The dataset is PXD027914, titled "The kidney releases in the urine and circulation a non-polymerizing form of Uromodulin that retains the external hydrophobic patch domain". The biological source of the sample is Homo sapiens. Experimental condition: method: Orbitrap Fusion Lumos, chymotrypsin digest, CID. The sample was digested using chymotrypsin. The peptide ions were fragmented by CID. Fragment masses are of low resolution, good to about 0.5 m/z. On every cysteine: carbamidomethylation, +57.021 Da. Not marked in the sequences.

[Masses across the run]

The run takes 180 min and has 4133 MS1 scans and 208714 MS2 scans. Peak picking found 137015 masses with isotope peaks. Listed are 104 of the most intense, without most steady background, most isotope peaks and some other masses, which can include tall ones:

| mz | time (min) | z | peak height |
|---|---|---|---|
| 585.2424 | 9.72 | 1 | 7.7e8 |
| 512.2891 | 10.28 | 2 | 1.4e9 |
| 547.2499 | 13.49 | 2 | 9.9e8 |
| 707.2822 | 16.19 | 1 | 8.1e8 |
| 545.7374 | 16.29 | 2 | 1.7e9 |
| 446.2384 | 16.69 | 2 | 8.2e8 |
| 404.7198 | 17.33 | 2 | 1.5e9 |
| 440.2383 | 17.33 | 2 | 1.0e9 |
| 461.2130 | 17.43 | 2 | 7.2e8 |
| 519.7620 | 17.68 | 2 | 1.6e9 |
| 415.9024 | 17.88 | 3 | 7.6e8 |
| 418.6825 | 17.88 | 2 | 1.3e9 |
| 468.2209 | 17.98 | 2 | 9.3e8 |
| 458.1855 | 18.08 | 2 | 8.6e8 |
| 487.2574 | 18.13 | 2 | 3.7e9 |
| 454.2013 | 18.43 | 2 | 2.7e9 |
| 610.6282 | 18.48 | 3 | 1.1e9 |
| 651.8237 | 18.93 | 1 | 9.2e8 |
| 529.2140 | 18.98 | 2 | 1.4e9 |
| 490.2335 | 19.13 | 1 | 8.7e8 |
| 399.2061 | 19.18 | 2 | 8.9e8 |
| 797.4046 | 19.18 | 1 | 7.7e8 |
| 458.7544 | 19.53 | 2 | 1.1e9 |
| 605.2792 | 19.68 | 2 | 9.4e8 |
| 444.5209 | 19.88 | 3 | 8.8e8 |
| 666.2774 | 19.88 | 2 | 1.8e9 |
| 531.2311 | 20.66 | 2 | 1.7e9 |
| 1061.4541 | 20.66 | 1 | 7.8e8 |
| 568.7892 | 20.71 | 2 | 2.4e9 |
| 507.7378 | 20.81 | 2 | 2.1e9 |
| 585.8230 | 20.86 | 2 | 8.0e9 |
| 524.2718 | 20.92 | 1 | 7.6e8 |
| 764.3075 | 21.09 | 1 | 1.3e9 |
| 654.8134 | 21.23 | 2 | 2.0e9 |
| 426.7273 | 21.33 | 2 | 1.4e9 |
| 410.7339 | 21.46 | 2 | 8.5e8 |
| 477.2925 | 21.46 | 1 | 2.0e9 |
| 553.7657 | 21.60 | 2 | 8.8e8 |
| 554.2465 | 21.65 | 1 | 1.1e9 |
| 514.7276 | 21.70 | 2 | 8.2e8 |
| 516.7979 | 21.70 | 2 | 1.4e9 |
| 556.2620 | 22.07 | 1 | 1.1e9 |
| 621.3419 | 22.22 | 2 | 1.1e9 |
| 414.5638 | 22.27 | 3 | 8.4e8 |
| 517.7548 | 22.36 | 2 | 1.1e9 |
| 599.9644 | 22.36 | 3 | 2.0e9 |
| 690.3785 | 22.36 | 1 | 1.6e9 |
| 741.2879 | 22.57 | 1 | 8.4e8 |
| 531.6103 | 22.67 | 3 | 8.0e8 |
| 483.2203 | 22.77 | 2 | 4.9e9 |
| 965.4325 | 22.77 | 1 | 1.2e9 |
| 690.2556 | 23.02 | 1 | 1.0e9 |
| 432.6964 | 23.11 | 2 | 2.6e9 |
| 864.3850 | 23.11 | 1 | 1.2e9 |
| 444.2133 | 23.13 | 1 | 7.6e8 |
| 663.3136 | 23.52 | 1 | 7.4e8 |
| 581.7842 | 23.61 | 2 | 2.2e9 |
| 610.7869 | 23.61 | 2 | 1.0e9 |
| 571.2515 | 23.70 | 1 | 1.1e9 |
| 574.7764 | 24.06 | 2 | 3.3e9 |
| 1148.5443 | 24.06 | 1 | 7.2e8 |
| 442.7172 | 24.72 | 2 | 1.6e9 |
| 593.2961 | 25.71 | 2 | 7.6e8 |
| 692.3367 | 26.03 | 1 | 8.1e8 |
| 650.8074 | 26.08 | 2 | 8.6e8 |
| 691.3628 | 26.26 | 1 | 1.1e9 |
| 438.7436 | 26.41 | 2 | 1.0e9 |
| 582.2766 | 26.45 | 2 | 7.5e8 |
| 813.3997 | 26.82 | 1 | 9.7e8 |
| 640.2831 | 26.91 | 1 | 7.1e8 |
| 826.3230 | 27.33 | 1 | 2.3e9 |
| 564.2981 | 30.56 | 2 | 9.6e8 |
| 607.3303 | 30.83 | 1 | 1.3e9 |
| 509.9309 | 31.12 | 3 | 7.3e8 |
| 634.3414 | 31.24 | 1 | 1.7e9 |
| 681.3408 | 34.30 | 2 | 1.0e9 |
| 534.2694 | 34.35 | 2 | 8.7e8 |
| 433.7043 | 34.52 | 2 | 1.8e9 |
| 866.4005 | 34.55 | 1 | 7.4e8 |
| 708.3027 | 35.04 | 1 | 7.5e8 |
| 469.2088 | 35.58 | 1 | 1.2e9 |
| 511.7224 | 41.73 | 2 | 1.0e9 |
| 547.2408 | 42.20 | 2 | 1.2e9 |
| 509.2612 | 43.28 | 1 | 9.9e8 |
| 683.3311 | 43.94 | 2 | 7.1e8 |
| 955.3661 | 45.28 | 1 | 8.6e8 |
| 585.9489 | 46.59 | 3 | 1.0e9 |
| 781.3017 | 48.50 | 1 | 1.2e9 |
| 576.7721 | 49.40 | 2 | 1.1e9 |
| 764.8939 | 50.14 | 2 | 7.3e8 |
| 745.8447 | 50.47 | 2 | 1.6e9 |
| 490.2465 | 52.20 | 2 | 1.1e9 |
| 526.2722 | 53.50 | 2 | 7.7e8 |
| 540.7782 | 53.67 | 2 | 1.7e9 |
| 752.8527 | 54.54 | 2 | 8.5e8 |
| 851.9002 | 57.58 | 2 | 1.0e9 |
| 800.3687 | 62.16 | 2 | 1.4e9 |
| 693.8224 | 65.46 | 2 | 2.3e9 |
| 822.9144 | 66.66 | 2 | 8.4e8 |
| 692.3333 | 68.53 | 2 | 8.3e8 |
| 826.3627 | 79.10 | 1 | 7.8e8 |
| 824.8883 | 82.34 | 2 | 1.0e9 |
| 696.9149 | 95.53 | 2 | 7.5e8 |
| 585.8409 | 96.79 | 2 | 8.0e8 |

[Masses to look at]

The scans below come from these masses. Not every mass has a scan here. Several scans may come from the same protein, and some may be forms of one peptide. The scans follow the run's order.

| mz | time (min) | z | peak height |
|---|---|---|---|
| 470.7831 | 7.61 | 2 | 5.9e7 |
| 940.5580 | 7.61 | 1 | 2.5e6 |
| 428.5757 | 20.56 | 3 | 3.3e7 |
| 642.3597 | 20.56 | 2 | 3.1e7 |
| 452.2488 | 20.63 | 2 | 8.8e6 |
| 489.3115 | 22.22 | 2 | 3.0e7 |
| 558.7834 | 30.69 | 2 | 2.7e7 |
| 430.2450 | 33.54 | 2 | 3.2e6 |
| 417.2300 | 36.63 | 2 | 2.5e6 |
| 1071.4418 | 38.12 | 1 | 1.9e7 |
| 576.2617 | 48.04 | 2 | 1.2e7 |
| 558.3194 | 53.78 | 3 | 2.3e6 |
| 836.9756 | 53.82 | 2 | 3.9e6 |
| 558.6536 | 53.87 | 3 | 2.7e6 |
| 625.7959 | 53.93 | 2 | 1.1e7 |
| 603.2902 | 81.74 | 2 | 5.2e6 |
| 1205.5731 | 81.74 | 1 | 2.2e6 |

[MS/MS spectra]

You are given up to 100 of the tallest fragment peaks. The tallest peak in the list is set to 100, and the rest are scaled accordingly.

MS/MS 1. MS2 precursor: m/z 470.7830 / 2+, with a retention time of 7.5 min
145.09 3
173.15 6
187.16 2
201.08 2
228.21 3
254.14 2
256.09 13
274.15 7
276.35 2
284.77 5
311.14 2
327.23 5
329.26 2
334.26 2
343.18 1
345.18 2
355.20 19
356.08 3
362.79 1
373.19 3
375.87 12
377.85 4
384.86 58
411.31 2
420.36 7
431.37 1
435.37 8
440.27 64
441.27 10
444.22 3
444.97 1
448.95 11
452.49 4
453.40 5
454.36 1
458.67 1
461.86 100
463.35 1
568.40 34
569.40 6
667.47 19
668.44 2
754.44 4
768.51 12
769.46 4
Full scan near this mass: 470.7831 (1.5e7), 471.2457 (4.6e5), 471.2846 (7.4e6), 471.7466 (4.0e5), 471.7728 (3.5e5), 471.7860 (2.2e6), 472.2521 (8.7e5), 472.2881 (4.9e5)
Best match: TATVKPRPA
Probability correct: 99%
Alternative assignments: -
From: N-acetylmuramoyl-L-alanine amidase (PGLYRP2, Q96PD5)
Explained peaks:
ion	m/z
p-H2O^2	461.86
y4	440.27
y7^2	384.86
y5	568.40
b4-H2O	355.20
y6	667.47
b3-H2O	256.09
y7	768.51
y7-H2O^2	375.87
y4 iso1	441.27
y8^2	420.36
b3	274.15
y5 iso1	569.40
b2	173.15
y5^2	284.77
b7	754.44
y7 iso1	769.46
a2	145.09
b4	373.19
b4-H2O iso1	356.08
y6 iso1	668.44
y2	187.16
y3	343.18

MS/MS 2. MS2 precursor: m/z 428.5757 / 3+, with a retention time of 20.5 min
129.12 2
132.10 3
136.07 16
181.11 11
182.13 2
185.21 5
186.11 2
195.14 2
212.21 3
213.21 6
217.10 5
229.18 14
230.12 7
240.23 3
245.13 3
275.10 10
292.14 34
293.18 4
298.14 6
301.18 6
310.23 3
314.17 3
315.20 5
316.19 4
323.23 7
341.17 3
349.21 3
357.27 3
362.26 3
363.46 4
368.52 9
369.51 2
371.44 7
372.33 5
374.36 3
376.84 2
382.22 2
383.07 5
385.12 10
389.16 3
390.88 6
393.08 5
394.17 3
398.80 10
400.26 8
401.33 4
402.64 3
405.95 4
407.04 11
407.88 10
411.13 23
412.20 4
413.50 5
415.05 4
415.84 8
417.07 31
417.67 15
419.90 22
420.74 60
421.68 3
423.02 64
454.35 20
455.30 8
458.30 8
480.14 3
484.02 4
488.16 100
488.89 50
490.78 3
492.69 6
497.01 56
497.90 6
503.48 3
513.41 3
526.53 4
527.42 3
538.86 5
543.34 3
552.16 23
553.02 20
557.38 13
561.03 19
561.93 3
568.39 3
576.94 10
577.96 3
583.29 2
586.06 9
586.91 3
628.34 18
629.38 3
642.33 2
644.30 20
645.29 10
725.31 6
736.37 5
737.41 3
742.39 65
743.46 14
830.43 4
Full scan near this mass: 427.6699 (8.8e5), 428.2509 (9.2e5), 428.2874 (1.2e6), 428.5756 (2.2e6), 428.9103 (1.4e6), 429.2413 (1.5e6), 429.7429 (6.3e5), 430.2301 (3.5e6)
Best match: YQQKPGQPPKL
Probability correct: 95%
Alternative assignments: -
From: Immunoglobulin kappa variable 4-1 (IGKV4-1, P06312)
Explained peaks:
ion	m/z
p-H2O^3	423.02
y9^2	497.01
b2	292.14
y4	454.35
y10^2	561.03
imm(Y)	136.07
b2-NH3 or b4^2	275.10
b10^2	576.94
b10^3	385.12
y4 iso1	455.30
b7^2	415.84
y7	736.37
b7	830.43
y3	357.27
y1	132.10

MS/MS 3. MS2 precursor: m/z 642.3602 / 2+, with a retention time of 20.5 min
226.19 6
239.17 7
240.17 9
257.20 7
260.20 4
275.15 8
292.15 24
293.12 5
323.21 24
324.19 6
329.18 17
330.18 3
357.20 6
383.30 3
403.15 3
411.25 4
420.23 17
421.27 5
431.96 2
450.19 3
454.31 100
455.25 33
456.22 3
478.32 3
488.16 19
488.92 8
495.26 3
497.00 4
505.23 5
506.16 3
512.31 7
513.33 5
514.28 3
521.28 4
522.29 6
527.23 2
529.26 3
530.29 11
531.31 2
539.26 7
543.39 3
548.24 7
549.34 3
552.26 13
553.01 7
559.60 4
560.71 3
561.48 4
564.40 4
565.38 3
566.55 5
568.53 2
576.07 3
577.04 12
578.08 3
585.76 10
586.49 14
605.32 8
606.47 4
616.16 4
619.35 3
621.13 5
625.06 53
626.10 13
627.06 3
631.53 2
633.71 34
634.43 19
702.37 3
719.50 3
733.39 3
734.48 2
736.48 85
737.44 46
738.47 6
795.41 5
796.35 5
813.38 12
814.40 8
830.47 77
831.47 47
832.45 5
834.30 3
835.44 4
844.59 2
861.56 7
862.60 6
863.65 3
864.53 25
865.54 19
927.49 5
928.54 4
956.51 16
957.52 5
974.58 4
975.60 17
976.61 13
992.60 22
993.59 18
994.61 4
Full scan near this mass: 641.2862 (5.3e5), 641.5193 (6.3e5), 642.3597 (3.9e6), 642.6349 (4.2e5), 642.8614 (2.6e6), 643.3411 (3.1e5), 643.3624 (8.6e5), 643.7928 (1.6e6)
Same neutral mass as scan 2, in a different charge state and at about the same time. The peaks in common include that scan's b2, b7, b10^2, y3, y4 and y7.
Best match: YQQKPGQPPKL
Probability correct: 99%
Alternative assignments: -
From: Immunoglobulin kappa variable 4-1 (IGKV4-1, P06312)
Explained peaks:
ion	m/z
y4	454.31
y7	736.48
b7	830.47
b7 iso1	831.47
y7 iso1	737.44
p-H2O^2	633.71
y4 iso1	455.25
y8	864.53
b5^2	323.21
b2	292.15
y9	992.60
y9 iso1	993.59
y9-NH3	975.60
b3	420.23
y9-NH3 iso1	976.61
b10^2	577.04
b7-NH3	813.38
b4-H2O	530.29
b7-NH3 iso1	814.40
b2-NH3	275.15
b4	548.24
y3	357.20
b8	927.49
b3 iso1	421.27
y2	260.20
b8 iso1	928.54
b3-NH3	403.15
b6	702.37
b4 iso1	549.34

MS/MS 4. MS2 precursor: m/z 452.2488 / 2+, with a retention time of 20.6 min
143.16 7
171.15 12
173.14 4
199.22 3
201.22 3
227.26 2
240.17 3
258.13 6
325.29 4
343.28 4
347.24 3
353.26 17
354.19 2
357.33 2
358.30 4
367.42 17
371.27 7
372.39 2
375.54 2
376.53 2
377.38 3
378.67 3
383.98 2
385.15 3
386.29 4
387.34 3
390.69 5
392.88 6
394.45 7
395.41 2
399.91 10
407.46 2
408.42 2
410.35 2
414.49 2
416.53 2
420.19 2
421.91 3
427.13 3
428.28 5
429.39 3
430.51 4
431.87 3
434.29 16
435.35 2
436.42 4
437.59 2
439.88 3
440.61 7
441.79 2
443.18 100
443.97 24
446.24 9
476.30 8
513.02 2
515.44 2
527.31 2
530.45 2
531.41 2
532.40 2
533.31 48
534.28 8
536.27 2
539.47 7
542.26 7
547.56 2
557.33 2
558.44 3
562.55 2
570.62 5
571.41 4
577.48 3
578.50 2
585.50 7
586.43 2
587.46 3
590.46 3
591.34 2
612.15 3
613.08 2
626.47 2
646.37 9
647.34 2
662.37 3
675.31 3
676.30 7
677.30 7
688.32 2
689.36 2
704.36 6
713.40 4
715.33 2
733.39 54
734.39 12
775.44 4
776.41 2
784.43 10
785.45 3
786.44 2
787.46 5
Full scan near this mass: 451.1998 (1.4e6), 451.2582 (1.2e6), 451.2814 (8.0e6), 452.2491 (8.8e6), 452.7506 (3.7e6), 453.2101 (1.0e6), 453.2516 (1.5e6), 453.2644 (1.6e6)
Best match: AVSLGERAT
Probability correct: 99%
Alternative assignments: -
From: Immunoglobulin kappa variable 4-1 (IGKV4-1, P06312)
Explained peaks:
ion	m/z
p-H2O^2	443.18
y7	733.39
y5	533.31
y7^2	367.42
b4-H2O	353.26
y7 iso1	734.39
b2	171.15
b8	784.43
y6	646.37
y5 iso1	534.28
y4	476.30
b4	371.27
a2	143.16
b3	258.13
b5	428.28
y2-H2O	173.14
b7	713.40
b8 iso1	785.45
y3	347.24
b3-H2O	240.17
b4 iso1	372.39
b4-H2O iso1	354.19
y6 iso1	647.34
b6	557.33

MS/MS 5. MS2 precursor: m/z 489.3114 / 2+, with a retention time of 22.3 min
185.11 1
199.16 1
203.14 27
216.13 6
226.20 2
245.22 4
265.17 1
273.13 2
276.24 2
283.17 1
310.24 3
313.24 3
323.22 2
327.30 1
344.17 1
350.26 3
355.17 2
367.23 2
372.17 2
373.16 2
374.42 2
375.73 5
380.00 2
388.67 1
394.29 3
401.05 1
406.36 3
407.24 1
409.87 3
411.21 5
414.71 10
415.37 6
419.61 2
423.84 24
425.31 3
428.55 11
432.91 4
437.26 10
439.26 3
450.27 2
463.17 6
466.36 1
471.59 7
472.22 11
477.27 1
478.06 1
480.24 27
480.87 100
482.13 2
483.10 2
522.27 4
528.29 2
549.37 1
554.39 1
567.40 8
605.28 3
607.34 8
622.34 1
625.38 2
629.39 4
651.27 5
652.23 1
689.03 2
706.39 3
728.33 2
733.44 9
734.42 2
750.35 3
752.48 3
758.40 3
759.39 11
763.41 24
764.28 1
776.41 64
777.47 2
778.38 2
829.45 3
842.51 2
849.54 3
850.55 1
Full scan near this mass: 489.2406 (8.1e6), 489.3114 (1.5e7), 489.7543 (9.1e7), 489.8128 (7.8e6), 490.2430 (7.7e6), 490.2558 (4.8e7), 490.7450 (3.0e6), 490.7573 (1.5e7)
Best match: KPGQPPKLL
Probability correct: 99%
Alternative assignments: -
From: Immunoglobulin kappa variable 4-1 (IGKV4-1, P06312)
Explained peaks:
ion	m/z
p-H2O^2	480.24
b8^2	423.84
b7	733.44
y5	567.40
b4	411.21
y2	245.22
y8^2	425.31
b8-NH3	829.45
y8	849.54
b4-NH3	394.29
y7	752.48
b6	605.28
b2	226.20
b7 iso1	734.42
y8 iso1	850.55

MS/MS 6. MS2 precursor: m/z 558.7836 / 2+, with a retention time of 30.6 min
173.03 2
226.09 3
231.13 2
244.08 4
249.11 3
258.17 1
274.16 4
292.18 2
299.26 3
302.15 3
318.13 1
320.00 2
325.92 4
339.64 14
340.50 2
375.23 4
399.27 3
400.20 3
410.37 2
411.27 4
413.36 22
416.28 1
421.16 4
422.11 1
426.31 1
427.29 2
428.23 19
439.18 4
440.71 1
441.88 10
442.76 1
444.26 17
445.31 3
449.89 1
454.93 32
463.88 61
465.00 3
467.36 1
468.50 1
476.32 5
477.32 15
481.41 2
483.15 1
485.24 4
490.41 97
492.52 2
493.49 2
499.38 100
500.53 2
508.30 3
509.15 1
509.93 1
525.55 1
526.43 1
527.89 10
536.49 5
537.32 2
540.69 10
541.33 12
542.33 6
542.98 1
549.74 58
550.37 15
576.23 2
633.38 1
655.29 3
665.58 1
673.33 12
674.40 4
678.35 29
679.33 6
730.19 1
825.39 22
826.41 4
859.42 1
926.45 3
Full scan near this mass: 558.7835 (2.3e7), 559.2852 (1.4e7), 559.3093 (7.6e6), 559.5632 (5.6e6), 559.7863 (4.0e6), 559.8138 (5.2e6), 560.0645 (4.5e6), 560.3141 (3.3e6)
Best match: RTWPHFTAT
Probability correct: 99%
Alternative assignments: -
From: N-acetylmuramoyl-L-alanine amidase (PGLYRP2, Q96PD5)
Explained peaks:
ion	m/z
b8^2	499.38
b8-H2O^2	490.41
b7^2	463.88
p-H2O^2	549.74
b5	678.35
b6^2	413.36
b6	825.39
b3	444.26
b5^2	339.64
y6	673.33
b4	541.33
b5 iso1	679.33
b4 iso1	542.33
y3-H2O	274.16
y4	439.18
b6 iso1	826.41
y6 iso1	674.40
b3 iso1	445.31
b7	926.45
y6-H2O	655.29
y2-H2O	173.03
b3-NH3	427.29
y3	292.18

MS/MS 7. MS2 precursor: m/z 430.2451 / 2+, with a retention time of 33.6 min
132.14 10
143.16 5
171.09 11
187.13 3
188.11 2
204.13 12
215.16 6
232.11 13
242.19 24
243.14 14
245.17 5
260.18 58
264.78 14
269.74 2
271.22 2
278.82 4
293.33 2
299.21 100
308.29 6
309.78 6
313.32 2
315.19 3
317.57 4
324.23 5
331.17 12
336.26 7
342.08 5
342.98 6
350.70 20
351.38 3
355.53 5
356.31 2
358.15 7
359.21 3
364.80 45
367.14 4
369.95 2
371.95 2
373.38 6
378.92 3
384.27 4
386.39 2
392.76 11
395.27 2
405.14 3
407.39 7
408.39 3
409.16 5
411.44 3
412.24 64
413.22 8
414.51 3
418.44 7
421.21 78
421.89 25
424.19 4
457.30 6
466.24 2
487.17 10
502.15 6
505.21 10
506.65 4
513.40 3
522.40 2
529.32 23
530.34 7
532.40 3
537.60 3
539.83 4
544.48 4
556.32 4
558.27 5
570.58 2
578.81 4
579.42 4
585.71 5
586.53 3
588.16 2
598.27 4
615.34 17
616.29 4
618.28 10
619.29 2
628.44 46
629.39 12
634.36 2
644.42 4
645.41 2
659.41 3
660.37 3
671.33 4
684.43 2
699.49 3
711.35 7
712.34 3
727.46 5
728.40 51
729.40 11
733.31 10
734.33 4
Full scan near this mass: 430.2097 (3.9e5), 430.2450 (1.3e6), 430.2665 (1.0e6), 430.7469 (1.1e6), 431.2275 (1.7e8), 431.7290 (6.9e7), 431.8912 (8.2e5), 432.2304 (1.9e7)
Best match: CAVRAGLL
Probability correct: 99%
Alternative assignments: -
From: N-acetylmuramoyl-L-alanine amidase (PGLYRP2, Q96PD5)
Explained peaks:
ion	m/z
p-H2O^2	421.21
b7	728.40
y6	628.44
b7^2	364.80
y5	529.32
b6	615.34
b2	232.11
b3	331.17
y6 iso1	629.39
a2	204.13
b7 iso1	729.40
b4	487.17
y1	132.14
b7-NH3	711.35
y2	245.17
b5	558.27
b6 iso1	616.29
b6-NH3	598.27
y7	699.49
b7-NH3 iso1	712.34

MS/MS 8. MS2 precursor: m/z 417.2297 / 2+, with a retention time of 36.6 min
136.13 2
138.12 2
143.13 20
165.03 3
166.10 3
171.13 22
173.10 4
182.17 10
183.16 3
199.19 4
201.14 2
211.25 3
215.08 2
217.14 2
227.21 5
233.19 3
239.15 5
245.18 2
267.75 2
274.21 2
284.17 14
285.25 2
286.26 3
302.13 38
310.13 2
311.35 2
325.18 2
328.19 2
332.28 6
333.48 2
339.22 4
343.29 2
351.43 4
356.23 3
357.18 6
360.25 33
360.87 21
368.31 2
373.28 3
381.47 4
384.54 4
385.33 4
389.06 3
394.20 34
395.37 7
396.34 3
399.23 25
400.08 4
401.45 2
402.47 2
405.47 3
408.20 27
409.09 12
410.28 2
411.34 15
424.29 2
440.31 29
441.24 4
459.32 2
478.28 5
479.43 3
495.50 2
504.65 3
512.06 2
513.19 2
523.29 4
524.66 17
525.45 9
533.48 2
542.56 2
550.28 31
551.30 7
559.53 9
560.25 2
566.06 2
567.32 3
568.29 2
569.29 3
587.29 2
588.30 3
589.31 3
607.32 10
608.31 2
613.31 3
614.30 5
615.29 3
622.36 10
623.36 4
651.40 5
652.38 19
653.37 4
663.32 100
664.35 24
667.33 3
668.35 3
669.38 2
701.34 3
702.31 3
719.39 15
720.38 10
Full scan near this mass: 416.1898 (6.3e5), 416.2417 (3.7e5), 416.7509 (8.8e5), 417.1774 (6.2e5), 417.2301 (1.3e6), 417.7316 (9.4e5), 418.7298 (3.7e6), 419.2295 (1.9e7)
Best match: GLLRPDY
Probability correct: 99%
Alternative assignments: -
From: N-acetylmuramoyl-L-alanine amidase (PGLYRP2, Q96PD5)
Explained peaks:
ion	m/z
y5	663.32
y3	394.20
y4	550.28
b4	440.31
p-H2O^2	408.20
y5 iso1	664.35
b2	171.13
a2	143.13
b6	652.38
b3	284.17
y1	182.17
y3 iso1	395.37
y4 iso1	551.30
b6 iso1	653.37
b4 iso1	441.24
imm(Y)	136.13

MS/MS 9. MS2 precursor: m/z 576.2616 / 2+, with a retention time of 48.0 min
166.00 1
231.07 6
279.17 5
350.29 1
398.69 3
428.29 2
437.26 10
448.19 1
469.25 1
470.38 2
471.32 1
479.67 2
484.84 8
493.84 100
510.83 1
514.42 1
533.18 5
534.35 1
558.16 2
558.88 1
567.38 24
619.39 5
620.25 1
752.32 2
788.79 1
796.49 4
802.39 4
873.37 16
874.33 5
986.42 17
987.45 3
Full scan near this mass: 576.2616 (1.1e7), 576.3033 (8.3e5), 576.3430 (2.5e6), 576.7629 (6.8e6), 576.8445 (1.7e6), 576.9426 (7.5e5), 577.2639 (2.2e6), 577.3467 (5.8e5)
Best match: RTDCPGDALF
Probability correct: 90%
Alternative assignments: -
From: N-acetylmuramoyl-L-alanine amidase (PGLYRP2, Q96PD5)
Explained peaks:
ion	m/z
b9^2	493.84
p-H2O^2	567.38
b9	986.42
b8	873.37
b8^2	437.26
b9-H2O^2	484.84
b4	533.18
b8 iso1	874.33
y2	279.17
y6	619.39
b7	802.39
b9 iso1	987.45
b4 iso1	534.35
y6 iso1	620.25

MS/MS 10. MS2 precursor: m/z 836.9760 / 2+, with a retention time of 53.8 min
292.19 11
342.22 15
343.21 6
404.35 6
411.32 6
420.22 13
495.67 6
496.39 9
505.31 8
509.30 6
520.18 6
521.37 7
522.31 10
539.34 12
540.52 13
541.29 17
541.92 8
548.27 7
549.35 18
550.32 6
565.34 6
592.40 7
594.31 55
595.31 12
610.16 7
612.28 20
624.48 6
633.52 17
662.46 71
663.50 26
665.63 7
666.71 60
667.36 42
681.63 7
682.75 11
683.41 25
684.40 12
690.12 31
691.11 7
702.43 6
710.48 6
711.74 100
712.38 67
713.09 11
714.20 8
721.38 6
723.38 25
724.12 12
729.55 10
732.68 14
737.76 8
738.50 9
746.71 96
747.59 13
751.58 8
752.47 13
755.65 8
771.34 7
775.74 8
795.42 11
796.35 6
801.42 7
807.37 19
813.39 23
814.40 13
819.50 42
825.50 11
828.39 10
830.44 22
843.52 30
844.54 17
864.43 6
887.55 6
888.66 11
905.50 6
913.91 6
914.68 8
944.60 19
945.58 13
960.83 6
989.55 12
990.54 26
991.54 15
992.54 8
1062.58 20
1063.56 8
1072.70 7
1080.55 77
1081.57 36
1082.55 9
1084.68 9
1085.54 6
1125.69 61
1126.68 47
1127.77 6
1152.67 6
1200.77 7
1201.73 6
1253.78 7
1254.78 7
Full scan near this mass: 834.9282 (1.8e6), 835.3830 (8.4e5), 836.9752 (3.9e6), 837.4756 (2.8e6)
Compared with scan 3, the neutral mass is about 389.23 Da heavier. Shared peaks include scan 3's b2, b3, b4, b6 and b7. Shifted by that mass: that scan's y4 to 843.52 (y7 here), y7 to 1125.69 (y10 here), y8 to 1253.78 (y11 here).
Best match: YQQKPGQPPKLLIY
Probability correct: 99%
Alternative assignments: -
From: Immunoglobulin kappa variable 4-1 (IGKV4-1, P06312)
Explained peaks:
ion	m/z
y6 or b13^2	746.71
y10	1125.69
y10 iso1	1126.68
b12^2	690.12
y7	843.52
b7-NH3	813.39
b7	830.44
y7 iso1	844.54
b11^2	633.52
b7-NH3 iso1	814.40
b3	420.22
b2	292.19
y6-NH3	729.55
y13^2	755.65
y4	521.37
y11	1253.78
b4	548.27
b10	1152.67
b6	702.43
a4	520.18

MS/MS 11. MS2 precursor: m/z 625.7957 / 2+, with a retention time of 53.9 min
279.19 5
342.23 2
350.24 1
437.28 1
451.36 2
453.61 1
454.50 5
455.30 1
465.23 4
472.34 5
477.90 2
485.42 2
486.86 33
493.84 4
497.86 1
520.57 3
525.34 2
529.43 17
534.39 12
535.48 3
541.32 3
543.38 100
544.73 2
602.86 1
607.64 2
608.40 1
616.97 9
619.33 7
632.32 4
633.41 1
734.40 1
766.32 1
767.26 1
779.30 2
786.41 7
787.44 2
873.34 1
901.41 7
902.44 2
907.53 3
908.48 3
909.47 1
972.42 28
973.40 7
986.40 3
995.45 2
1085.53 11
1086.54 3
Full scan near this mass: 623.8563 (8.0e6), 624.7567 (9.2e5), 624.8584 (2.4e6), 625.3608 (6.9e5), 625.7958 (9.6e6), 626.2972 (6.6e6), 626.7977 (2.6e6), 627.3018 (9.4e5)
Relative to scan 9, this peptide measures about 99.07 Da heavier. The peaks in common include scan 9's y2 and y6. Shifted by that mass, divided by the ion's charge: scan 9's b4 to 632.32 (b5 here), b7 to 901.41 (b8 here), b8 to 972.42 (b9 here), b8^2 to 486.86 (b9^2 here), b9 to 1085.53 (b10 here).
Best match: VRTDCPGDALF
Probability correct: 99%
Alternative assignments: -
From: N-acetylmuramoyl-L-alanine amidase (PGLYRP2, Q96PD5)
Explained peaks:
ion	m/z
b10^2	543.38
b9^2	486.86
b9	972.42
b10-H2O^2	534.39
b10	1085.53
p-H2O^2	616.97
b8	901.41
y6	619.33
b9 iso1	973.40
b7	786.41
b4	472.34
y2	279.19
b5	632.32
y4	465.23
b10 iso1	1086.54
y7	779.30
y9	995.45
b8 iso1	902.44
b7 iso1	787.44
y3	350.24
b5 iso1	633.41

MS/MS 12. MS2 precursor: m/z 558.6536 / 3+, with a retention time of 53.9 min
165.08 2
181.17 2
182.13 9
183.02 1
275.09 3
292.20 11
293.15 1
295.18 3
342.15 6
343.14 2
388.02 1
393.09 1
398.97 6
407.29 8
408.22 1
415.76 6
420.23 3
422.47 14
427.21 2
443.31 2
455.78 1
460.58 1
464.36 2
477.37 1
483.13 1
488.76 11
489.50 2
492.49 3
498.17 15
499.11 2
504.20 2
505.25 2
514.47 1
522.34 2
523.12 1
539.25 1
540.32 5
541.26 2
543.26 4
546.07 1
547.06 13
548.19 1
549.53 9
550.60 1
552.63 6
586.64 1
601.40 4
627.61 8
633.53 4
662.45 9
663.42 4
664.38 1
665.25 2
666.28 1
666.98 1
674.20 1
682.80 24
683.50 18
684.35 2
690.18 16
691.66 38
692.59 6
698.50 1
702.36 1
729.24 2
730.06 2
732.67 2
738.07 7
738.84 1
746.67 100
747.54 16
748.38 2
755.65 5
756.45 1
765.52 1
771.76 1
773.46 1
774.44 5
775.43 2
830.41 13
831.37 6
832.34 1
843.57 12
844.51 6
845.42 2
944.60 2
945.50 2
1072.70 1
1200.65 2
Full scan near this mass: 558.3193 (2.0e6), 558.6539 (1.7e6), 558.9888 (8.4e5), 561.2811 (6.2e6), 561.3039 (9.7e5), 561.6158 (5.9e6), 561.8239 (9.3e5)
Best match: YQQKPGQPPKLLIY picked at isotope +1
Probability correct: 99%
Alternative assignments: -
From: Immunoglobulin kappa variable 4-1 (IGKV4-1, P06312)
Explained peaks:
ion	m/z
b13^2 or y6	746.67
y12^2	691.66
b12^2	690.18
b13^3	498.17
y7^2	422.47
b7	830.41
y7	843.57
b2	292.20
y1	182.13
y11^2	627.61
b7 iso1	831.37
y7 iso1	844.51
b7^2	415.76
y13^2	755.65
b11^2	633.53
b3	420.23
y2	295.18
b8^2	464.36

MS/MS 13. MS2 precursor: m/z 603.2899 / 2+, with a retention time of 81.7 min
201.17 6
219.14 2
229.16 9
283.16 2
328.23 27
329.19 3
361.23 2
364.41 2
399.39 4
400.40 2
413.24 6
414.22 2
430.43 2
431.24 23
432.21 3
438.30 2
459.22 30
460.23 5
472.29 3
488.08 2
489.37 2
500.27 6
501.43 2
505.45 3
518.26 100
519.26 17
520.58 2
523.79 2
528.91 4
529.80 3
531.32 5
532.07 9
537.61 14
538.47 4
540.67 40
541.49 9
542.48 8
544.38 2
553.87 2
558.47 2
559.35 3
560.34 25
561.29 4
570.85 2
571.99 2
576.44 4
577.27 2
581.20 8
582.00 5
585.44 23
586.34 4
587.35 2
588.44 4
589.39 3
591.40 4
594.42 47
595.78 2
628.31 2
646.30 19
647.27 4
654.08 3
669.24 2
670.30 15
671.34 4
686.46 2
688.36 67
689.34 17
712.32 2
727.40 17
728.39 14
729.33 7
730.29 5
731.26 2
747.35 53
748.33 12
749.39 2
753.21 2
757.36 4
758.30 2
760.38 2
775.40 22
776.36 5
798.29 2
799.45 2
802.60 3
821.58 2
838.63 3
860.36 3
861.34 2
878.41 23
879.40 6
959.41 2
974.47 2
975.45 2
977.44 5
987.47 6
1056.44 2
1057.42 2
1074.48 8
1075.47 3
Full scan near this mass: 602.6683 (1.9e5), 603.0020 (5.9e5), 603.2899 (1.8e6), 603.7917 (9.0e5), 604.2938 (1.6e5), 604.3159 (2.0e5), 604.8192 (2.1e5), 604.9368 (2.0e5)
Best match: DIVMTQSPDSL
Probability correct: 99%
Alternative assignments: -
From: Immunoglobulin kappa variable 4-1 (IGKV4-1, P06312)
Explained peaks:
ion	m/z
y5	518.26
b6	688.36
y7	747.35
p-H2O^2	594.42
b4	459.22
b3	328.23
b5	560.34
y8	878.41
y4	431.24
b7	775.40
y6	646.30
b6 iso1	689.34
y5 iso1	519.26
b6-H2O	670.30
y7 iso1	748.33
b2	229.16
b10	1074.48
y8 iso1	879.40
y5-H2O	500.27
y4-H2O	413.24
b9	987.47
y9	977.44
b4 iso1	460.23
b7 iso1	776.36
b7-H2O	757.36
b5 iso1	561.29
y6 iso1	647.27
b10 iso1	1075.47
y4 iso1	432.21
y8-H2O	860.36
y2	219.14
y5-H2O iso1	501.43
b10-H2O	1056.44
y4-H2O iso1	414.22

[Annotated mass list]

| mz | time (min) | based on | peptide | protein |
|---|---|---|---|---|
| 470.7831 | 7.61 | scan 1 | TATVKPRPA | PGLYRP2 |
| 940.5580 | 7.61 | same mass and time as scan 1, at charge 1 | TATVKPRPA | PGLYRP2 |
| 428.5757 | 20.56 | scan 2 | YQQKPGQPPKL | IGKV4-1 |
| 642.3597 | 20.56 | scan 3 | YQQKPGQPPKL | IGKV4-1 |
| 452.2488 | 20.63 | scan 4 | AVSLGERAT | IGKV4-1 |
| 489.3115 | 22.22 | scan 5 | KPGQPPKLL | IGKV4-1 |
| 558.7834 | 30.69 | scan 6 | RTWPHFTAT | PGLYRP2 |
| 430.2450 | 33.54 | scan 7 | CAVRAGLL | PGLYRP2 |
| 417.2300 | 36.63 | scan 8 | GLLRPDY | PGLYRP2 |
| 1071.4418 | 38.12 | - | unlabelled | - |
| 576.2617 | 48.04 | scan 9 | RTDCPGDALF | PGLYRP2 |
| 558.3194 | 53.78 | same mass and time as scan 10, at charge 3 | YQQKPGQPPKLLIY | IGKV4-1 |
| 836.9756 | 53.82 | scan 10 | YQQKPGQPPKLLIY | IGKV4-1 |
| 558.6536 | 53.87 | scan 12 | YQQKPGQPPKLLIY picked at isotope +1 | IGKV4-1 |
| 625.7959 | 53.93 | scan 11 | VRTDCPGDALF | PGLYRP2 |
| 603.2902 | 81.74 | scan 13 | DIVMTQSPDSL | IGKV4-1 |
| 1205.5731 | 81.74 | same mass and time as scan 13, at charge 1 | DIVMTQSPDSL | IGKV4-1 |

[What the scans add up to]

- Scans 1, 6, 7, 8, 9 and 11: 6 peptides of N-acetylmuramoyl-L-alanine amidase (PGLYRP2, Q96PD5). These scans cover residues 506-517, 526-536 and 540-554 of its 576 residues.
- Scans 2, 3, 4, 5, 10, 12 and 13: 5 peptides of Immunoglobulin kappa variable 4-1 (IGKV4-1, P06312). These scans cover residues 21-40 and 62-75 of its 121 residues.